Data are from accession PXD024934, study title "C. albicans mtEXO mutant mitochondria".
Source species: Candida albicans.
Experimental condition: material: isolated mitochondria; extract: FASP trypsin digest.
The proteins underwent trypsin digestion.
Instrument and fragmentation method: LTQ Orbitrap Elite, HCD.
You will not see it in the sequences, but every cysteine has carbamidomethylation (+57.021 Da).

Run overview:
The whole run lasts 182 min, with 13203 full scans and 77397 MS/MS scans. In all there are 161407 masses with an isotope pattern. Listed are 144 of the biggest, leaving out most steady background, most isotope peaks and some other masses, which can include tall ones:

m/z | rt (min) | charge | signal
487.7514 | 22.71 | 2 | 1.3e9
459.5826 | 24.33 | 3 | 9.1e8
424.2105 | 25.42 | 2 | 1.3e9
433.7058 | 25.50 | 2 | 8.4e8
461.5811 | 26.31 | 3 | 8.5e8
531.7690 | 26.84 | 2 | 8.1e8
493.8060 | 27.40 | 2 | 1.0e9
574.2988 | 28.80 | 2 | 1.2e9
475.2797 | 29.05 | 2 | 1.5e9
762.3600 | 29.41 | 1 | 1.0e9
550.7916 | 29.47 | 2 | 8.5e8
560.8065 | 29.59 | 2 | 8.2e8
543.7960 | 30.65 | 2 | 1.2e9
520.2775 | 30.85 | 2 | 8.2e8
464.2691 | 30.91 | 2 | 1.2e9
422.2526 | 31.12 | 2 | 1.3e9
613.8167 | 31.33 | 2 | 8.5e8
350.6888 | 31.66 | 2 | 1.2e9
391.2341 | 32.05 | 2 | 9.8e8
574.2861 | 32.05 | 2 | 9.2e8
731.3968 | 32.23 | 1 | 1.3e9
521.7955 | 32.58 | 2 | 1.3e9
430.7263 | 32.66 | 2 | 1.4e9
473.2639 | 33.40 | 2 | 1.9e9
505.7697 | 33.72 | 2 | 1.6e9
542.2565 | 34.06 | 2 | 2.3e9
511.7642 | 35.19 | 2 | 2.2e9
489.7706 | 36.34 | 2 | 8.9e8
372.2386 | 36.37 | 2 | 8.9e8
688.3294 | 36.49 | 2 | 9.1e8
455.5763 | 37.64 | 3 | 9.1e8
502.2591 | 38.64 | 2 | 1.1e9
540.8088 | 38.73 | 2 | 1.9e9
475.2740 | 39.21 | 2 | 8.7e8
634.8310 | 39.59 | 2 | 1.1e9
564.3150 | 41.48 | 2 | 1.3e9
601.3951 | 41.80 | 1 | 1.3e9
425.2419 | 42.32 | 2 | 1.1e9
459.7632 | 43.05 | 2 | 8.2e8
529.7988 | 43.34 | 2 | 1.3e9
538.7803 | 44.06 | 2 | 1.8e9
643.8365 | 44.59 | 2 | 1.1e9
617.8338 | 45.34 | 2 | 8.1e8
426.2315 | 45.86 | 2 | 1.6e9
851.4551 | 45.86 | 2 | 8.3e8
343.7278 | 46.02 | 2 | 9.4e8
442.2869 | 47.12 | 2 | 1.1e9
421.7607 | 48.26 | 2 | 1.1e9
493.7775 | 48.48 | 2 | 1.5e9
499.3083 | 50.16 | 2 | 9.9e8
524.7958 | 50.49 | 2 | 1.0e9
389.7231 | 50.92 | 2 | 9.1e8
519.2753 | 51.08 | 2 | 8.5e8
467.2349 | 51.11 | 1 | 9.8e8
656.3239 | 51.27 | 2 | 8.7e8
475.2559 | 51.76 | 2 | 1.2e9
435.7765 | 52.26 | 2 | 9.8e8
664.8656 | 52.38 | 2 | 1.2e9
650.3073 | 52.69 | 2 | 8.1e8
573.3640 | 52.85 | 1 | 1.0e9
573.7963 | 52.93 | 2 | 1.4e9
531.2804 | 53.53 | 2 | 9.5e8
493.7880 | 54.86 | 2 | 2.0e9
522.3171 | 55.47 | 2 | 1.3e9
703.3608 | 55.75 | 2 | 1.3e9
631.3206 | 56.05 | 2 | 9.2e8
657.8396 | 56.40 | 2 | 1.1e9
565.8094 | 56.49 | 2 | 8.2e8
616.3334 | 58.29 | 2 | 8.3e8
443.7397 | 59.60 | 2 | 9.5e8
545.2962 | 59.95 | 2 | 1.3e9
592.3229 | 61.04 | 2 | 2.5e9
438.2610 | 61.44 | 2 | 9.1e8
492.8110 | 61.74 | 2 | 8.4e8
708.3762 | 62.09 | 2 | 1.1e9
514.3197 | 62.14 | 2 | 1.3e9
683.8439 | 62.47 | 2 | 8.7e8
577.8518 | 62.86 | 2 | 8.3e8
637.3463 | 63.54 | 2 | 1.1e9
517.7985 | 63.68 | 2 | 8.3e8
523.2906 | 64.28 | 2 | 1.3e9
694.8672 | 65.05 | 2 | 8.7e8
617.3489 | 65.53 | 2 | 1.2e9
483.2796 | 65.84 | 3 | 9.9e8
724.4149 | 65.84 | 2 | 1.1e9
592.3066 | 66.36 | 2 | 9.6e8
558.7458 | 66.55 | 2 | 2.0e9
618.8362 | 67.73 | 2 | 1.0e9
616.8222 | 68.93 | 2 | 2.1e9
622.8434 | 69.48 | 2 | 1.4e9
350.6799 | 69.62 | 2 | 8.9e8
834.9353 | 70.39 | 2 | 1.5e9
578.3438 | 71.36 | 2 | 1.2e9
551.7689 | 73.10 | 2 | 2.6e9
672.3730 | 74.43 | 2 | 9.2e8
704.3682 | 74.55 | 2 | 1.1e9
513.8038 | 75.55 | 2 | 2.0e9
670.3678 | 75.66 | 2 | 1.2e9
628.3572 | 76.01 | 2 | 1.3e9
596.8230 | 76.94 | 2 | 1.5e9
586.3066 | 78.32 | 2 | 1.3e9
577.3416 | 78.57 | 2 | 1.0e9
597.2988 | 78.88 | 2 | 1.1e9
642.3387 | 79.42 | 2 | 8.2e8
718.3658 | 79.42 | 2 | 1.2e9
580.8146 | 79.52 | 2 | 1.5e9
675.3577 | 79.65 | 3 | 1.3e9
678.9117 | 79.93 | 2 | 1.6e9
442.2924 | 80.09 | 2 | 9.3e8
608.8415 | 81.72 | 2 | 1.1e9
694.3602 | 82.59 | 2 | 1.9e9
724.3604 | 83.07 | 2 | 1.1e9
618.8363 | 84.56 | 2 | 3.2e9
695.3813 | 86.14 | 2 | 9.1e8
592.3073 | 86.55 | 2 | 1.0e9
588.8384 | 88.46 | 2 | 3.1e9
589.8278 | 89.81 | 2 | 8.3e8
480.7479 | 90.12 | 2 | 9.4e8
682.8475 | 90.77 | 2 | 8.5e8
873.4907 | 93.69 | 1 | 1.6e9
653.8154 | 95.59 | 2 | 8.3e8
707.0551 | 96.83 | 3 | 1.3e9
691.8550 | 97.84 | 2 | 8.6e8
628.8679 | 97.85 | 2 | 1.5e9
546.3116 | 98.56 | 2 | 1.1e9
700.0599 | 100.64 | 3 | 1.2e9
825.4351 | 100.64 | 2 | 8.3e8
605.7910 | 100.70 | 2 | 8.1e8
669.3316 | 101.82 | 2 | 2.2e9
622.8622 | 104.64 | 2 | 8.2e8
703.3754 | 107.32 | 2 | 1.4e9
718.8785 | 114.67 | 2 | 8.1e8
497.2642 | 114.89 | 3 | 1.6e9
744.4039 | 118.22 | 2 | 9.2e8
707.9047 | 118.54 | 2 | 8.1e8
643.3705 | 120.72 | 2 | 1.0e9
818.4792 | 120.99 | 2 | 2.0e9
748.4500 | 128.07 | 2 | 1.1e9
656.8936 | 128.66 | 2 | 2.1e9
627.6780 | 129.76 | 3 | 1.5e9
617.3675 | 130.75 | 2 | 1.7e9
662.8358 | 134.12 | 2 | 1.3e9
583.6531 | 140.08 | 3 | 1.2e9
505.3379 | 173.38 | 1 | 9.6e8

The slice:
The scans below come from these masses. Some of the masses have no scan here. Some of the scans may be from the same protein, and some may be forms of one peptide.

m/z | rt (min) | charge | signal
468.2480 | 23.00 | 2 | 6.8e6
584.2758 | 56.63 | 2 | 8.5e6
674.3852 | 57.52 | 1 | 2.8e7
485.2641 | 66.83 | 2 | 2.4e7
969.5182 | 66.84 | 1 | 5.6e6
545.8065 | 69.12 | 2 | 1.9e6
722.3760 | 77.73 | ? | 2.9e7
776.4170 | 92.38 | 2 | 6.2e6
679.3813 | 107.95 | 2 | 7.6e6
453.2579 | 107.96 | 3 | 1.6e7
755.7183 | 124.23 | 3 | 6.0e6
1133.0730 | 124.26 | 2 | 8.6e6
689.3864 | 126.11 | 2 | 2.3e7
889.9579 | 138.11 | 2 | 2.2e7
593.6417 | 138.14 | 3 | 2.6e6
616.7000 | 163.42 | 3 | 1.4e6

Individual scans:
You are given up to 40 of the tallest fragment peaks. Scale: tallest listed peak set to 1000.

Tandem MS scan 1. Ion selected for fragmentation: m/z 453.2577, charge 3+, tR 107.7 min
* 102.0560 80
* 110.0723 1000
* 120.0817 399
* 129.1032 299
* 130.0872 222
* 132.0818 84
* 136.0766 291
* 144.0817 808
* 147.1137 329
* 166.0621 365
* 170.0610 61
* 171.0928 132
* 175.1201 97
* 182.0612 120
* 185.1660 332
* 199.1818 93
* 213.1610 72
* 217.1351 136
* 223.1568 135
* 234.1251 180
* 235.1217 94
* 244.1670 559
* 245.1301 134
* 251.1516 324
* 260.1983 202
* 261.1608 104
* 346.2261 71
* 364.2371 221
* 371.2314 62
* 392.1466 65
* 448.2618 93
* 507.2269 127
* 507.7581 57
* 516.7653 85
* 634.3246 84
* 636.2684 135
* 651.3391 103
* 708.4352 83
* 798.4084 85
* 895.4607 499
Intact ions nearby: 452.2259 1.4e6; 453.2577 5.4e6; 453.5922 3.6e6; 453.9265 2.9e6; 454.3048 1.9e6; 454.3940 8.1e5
Suggested sequence: VLIHPFFDELK
Certainty: confident, 99%
Peak assignments: 147.1137 y1, 260.1983 y2, 651.3391 y5, 798.4084 y6, 895.4607 y7, 516.7653 y8²⁺, 213.1610 b2, 129.1032 y1-H2O, 130.0872 y1-NH3, 371.2314 y3-H2O, 507.7581 y8-H2O²⁺, 185.1660 a2, 217.1351 int PF-CO, 223.1568 int IH-CO, 235.1217 int HP, 245.1301 int PF, 251.1516 int IH, 364.2371 int LIH, 392.1466 int FDE, 507.2269 int PFFD, 636.2684 int PFFDE, 102.0560 imm(E), 110.0723 imm(H), 120.0817 imm(F)

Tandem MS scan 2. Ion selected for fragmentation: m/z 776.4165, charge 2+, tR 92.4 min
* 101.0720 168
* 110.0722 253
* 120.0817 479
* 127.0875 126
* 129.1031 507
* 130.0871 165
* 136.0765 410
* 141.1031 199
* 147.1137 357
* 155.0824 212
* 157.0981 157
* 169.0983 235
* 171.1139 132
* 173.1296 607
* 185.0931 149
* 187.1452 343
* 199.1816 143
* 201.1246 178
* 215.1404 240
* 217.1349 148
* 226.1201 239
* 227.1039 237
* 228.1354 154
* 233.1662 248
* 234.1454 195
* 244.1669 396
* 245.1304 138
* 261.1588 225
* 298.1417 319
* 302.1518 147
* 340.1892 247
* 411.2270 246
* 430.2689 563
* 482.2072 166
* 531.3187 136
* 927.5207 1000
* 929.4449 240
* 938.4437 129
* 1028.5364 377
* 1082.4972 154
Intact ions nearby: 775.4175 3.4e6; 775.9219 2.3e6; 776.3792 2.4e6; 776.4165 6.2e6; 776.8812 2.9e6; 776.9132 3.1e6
Suggested sequence: APELIVGCSLYTTK
Certainty: fairly confident, 90%
Peak assignments: 147.1137 y1, 929.4449 y8, 169.0983 b2, 298.1417 b3, 411.2270 b4, 129.1031 y1-H2O, 130.0871 y1-NH3, 141.1031 a2, 340.1892 int PEL, 136.0765 imm(Y)

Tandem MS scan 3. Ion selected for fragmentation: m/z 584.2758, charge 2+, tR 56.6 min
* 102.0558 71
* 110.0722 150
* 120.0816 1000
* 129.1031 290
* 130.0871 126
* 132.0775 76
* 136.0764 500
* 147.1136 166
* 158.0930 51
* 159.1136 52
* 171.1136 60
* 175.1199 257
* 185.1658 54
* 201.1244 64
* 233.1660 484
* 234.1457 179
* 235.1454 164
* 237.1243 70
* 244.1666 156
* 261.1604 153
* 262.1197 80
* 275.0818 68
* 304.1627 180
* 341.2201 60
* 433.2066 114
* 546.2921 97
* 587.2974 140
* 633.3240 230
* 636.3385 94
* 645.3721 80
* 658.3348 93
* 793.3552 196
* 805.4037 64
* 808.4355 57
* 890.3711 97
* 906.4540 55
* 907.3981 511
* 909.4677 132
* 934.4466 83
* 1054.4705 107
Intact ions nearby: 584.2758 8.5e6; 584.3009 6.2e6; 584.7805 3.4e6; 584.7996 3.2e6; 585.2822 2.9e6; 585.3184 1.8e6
Suggested sequence: LFNCSIEER
Certainty: fairly confident, 90%
Peak assignments: 175.1199 y1, 304.1627 y2, 433.2066 y3, 546.2921 y4, 633.3240 y5, 793.3552 y6, 907.3981 y7, 1054.4705 y8, 261.1604 b2, 158.0930 y1-NH3, 890.3711 y7-NH3, 233.1660 a2, 201.1244 int SI, 262.1197 int FN, 275.0818 int NC, 102.0558 imm(E), 120.0816 imm(F)
Probably mixed in: RAPFDAFESK, charge 2, m/z 584.30; its peaks: 147.1136 y1, 234.1457 y2, 587.2974 b5, 658.3348 b6, 805.4037 b7, 934.4466 b8

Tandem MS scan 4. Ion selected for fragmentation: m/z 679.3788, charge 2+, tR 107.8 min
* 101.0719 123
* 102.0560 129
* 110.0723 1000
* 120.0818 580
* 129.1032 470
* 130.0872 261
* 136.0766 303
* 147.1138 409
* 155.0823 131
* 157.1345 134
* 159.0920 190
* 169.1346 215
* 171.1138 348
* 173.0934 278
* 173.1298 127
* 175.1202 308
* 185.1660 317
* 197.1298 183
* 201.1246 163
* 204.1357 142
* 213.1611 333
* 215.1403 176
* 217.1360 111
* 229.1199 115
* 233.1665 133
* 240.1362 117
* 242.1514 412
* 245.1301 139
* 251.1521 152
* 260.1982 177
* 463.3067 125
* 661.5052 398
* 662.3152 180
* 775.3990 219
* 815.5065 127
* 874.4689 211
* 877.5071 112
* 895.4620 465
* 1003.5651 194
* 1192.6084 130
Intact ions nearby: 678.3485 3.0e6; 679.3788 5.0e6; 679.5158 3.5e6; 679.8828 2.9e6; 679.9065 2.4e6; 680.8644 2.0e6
The same neutral mass as scan 1, at another charge and at about the same time. Recurring here: scan 1's b2, y1, y2 and y7.
Suggested sequence: VLIHPFFDELK
Certainty: fairly confident, 90%
Peak assignments: 147.1138 y1, 260.1982 y2, 895.4620 y7, 213.1611 b2, 463.3067 b4, 129.1032 y1-H2O, 130.0872 y1-NH3, 185.1660 a2, 102.0560 imm(E), 110.0723 imm(H), 120.0818 imm(F)

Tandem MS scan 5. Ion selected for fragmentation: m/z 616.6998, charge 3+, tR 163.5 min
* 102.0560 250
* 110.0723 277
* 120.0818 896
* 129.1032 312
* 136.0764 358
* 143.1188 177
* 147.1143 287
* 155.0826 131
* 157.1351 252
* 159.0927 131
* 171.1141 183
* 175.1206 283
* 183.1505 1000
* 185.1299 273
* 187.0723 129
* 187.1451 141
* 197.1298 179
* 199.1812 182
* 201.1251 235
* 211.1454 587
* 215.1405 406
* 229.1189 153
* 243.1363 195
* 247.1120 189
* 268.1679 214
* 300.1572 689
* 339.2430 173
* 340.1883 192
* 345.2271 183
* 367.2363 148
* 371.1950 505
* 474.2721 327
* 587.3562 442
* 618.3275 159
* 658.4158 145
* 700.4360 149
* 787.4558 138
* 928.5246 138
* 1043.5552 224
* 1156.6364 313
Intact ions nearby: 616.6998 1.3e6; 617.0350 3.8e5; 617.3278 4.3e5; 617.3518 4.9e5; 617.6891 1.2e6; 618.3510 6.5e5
Suggested sequence: ELPLGVPLEIEVVAIEK
Certainty: fairly confident, 90%
Peak assignments: 147.1143 y1, 658.4158 y6, 787.4558 y7, 243.1363 b2, 340.1883 b3, 129.1032 y1-H2O, 102.0560 a1, 215.1405 a2

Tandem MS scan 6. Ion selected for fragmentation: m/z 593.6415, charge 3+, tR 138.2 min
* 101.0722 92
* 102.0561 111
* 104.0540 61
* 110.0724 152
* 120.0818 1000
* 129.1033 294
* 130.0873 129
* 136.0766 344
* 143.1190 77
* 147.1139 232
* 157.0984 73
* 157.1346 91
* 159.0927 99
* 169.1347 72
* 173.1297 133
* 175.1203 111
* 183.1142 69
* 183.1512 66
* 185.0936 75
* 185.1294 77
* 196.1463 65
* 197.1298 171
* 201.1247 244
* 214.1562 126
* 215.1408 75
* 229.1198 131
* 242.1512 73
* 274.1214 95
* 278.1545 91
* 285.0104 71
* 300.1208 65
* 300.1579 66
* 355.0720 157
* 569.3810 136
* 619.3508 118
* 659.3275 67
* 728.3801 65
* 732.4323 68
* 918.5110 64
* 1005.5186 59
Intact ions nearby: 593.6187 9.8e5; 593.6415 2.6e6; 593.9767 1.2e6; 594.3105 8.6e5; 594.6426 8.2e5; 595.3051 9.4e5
Suggested sequence: QIFSNSPSDAIDLLMK
Certainty: fairly confident, 90%
Peak assignments: 147.1139 y1, 278.1545 y2, 619.3508 y5, 732.4323 y6, 918.5110 y8, 1005.5186 y9, 242.1512 b2, 129.1033 y1-H2O, 130.0873 y1-NH3, 659.3275 b6-H2O, 101.0722 a1, 214.1562 a2, 157.0984 int SP-CO, 157.1346 int AI-CO, 185.0936 int SP, 185.1294 int AI, 201.1247 int ID-CO, 229.1198 int ID, 300.1208 int PSD, 300.1579 int DAI, 104.0540 imm(M), 120.0818 imm(F)

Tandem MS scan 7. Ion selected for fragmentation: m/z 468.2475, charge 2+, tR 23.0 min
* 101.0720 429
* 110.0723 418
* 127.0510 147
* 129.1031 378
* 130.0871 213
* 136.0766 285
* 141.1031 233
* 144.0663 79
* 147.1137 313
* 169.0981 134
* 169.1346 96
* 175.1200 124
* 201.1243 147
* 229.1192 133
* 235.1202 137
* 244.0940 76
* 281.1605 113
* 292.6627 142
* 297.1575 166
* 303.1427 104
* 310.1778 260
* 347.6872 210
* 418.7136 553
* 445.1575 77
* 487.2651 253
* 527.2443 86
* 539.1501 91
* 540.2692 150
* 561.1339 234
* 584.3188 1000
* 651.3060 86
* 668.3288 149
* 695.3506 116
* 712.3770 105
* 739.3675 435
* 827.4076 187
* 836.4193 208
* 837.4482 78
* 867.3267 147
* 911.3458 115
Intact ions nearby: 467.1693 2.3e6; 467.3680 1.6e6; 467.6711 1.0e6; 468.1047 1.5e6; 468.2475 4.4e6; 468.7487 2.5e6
Suggested sequence: VPAQTEYK
Certainty: confident, 99%
Peak assignments: 147.1137 y1, 310.1778 y2, 540.2692 y4, 668.3288 y5, 739.3675 y6, 836.4193 y7, 418.7136 y7²⁺, 129.1031 y1-H2O, 130.0871 y1-NH3, 651.3060 y5-NH3, 169.1346 a2, 297.1575 int PAQ, 101.0720 imm(Q), 136.0766 imm(Y)

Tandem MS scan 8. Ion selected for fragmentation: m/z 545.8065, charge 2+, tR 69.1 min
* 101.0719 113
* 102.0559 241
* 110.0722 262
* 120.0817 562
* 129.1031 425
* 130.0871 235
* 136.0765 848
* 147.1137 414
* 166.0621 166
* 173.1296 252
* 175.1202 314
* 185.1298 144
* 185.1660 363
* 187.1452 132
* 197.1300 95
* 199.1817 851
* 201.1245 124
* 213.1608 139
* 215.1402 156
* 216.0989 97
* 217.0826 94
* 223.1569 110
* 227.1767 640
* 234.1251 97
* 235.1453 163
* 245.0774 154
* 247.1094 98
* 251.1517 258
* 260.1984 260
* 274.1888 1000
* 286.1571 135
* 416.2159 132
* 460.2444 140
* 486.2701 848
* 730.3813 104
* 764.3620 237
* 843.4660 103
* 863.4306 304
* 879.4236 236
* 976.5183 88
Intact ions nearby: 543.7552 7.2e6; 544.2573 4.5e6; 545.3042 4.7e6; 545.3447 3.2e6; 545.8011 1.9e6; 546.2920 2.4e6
Suggested sequence: ILVYDPDVR selected as M+1
Certainty: confident, 99%
Peak assignments: 175.1202 y1, 274.1888 y2, 486.2701 y4, 764.3620 y6, 863.4306 y7, 976.5183 y8, 227.1767 b2, 199.1817 a2, 185.1660 int LV-CO, 213.1608 int LV, 136.0765 imm(Y)

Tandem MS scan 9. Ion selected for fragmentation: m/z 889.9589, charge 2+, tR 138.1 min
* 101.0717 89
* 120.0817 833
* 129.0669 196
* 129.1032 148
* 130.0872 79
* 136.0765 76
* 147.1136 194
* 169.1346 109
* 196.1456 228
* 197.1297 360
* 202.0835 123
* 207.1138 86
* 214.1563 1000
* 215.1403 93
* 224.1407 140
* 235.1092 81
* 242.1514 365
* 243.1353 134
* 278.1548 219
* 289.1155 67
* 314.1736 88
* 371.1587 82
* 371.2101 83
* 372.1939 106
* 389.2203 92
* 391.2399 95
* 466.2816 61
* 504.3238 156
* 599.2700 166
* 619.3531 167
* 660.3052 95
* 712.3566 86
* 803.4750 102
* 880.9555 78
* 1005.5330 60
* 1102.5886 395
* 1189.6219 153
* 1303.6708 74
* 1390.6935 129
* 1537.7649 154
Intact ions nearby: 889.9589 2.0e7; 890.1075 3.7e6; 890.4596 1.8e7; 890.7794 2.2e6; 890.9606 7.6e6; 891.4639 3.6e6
The same neutral mass as scan 6, at another charge and at about the same time. Recurring here: scan 6's b2, y1, y2, y5 and y9.
Suggested sequence: QIFSNSPSDAIDLLMK
Certainty: confident, 99%
Peak assignments: 147.1136 y1, 278.1548 y2, 391.2399 y3, 504.3238 y4, 619.3531 y5, 803.4750 y7, 1005.5330 y9, 1102.5886 y10, 1189.6219 y11, 1303.6708 y12, 1390.6935 y13, 1537.7649 y14, 242.1514 b2, 389.2203 b3, 129.1032 y1-H2O, 130.0872 y1-NH3, 224.1407 b2-H2O, 371.2101 b3-H2O, 372.1939 b3-NH3, 660.3052 b6-NH3, 101.0717 a1, 214.1563 a2, 880.9555 prec-H2O²⁺, 202.0835 int SN, 207.1138 int FS-CO, 235.1092 int FS, 289.1155 int SNS, 371.1587 int PSDA, 599.2700 int PSDAID, 120.0817 imm(F)

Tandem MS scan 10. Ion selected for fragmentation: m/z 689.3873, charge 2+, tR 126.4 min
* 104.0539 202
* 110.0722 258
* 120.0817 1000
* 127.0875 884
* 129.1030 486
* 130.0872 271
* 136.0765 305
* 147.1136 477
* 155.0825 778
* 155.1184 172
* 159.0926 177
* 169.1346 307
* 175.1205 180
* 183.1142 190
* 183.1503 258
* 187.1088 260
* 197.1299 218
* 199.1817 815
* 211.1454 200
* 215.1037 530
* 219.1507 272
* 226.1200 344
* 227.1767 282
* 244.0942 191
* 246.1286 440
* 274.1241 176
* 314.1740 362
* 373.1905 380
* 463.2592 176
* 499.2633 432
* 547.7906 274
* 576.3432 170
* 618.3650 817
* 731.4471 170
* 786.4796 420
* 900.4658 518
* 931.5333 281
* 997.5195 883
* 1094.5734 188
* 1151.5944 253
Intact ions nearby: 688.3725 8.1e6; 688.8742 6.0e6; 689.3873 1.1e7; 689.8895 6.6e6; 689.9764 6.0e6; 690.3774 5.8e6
Suggested sequence: LLGPPPNTFFFK
Certainty: fairly confident, 90%
Peak assignments: 147.1136 y1, 900.4658 y7, 997.5195 y8, 499.2633 y8²⁺, 1094.5734 y9, 547.7906 y9²⁺, 1151.5944 y10, 227.1767 b2, 129.1030 y1-H2O, 130.0872 y1-NH3, 199.1817 a2, 120.0817 imm(F)
Probably mixed in: VDVMAEIPQFVK, charge 2, m/z 688.37; its peaks: 215.1037 b2, 314.1740 b3, 618.3650 y5, 731.4471 y6, 931.5333 y8

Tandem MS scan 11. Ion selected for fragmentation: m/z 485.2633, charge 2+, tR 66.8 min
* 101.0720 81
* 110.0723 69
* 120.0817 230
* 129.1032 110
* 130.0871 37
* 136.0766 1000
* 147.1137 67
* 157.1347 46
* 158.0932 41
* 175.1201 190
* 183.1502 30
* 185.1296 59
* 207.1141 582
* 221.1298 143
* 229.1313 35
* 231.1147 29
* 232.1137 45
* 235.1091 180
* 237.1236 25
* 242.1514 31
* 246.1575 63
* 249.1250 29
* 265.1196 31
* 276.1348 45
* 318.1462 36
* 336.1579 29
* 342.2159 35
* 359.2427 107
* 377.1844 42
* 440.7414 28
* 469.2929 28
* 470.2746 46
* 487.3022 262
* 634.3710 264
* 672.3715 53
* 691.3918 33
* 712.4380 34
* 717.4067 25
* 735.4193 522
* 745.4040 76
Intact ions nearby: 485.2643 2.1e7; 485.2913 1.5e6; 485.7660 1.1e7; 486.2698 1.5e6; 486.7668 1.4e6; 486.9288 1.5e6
Suggested sequence: AYTFQLAR
Certainty: confident, 99%
Peak assignments: 175.1201 y1, 246.1575 y2, 359.2427 y3, 487.3022 y4, 634.3710 y5, 735.4193 y6, 235.1091 b2, 336.1579 b3, 158.0932 y1-NH3, 229.1313 y2-NH3, 342.2159 y3-NH3, 469.2929 y4-H2O, 470.2746 y4-NH3, 717.4067 y6-H2O, 440.7414 y7-H2O²⁺, 318.1462 b3-H2O, 207.1141 a2, 157.1347 int LA-CO, 185.1296 int LA, 221.1298 int TF-CO, 231.1147 int TF-H2O, 237.1236 int YT-CO, 242.1514 int QL, 249.1250 int TF, 265.1196 int YT, 276.1348 int FQ, 377.1844 int TFQ, 101.0720 imm(Q), 120.0817 imm(F), 136.0766 imm(Y)

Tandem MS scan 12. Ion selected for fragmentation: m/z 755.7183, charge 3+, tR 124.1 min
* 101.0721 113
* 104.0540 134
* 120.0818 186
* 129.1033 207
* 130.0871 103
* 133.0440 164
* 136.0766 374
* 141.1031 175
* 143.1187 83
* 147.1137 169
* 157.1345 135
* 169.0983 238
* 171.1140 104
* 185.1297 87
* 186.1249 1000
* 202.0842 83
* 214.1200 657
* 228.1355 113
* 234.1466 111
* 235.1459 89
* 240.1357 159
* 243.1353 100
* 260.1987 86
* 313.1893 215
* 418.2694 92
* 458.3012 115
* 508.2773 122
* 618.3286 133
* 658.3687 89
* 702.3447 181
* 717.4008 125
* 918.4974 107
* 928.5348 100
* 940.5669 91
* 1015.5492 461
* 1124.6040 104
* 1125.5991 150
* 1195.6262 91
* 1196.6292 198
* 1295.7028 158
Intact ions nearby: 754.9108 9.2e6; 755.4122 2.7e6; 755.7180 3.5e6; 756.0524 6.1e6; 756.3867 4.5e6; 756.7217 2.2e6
Suggested sequence: VYQNLVMECLPSNLQSEIK
Certainty: fairly confident, 90%
Peak assignments: 147.1137 y1, 260.1987 y2, 918.4974 y8, 1015.5492 y9, 508.2773 y9²⁺, 618.3286 b5, 717.4008 b6, 129.1033 y1-H2O, 130.0871 y1-NH3, 235.1459 a2, 101.0721 imm(Q), 104.0540 imm(M), 133.0440 imm(C(cam)), 136.0766 imm(Y)

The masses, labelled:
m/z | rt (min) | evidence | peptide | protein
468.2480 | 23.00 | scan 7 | VPAQTEYK | Serine/threonine/tyrosine protein kinase (Q59S81)
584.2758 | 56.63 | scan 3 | LFNCSIEER | Serine/threonine/tyrosine protein kinase (Q59S81)
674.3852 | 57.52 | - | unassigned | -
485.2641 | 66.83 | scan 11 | AYTFQLAR | Serine/threonine/tyrosine protein kinase (Q59S81)
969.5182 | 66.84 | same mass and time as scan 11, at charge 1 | AYTFQLAR | Serine/threonine/tyrosine protein kinase (Q59S81)
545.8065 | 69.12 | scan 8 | ILVYDPDVR selected as M+1 | Serine/threonine/tyrosine protein kinase (Q59S81)
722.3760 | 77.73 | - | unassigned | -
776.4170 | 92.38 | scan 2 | APELIVGCSLYTTK | Serine/threonine/tyrosine protein kinase (Q59S81)
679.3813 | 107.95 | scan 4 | VLIHPFFDELK | Serine/threonine/tyrosine protein kinase (Q59S81)
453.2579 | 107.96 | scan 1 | VLIHPFFDELK | Serine/threonine/tyrosine protein kinase (Q59S81)
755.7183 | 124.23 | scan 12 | VYQNLVMECLPSNLQSEIK | Serine/threonine/tyrosine protein kinase (Q59S81)
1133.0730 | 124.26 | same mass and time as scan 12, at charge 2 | VYQNLVMECLPSNLQSEIK | Serine/threonine/tyrosine protein kinase (Q59S81)
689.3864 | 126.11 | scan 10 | LLGPPPNTFFFK | Serine/threonine/tyrosine protein kinase (Q59S81)
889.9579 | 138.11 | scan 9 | QIFSNSPSDAIDLLMK | Serine/threonine/tyrosine protein kinase (Q59S81)
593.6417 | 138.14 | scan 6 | QIFSNSPSDAIDLLMK | Serine/threonine/tyrosine protein kinase (Q59S81)
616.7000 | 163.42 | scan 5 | ELPLGVPLEIEVVAIEK | MMD1

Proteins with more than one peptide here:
- Scans 1, 2, 3, 4, 6, 7, 8, 9, 10, 11 and 12: 9 peptides of Serine/threonine/tyrosine protein kinase (CAALFM_C602190CA, Q59S81). These scans cover residues 105-112, 144-162, 178-185, 242-255, 290-301, 315-323, 326-350 and 356-366 of its 406 residues.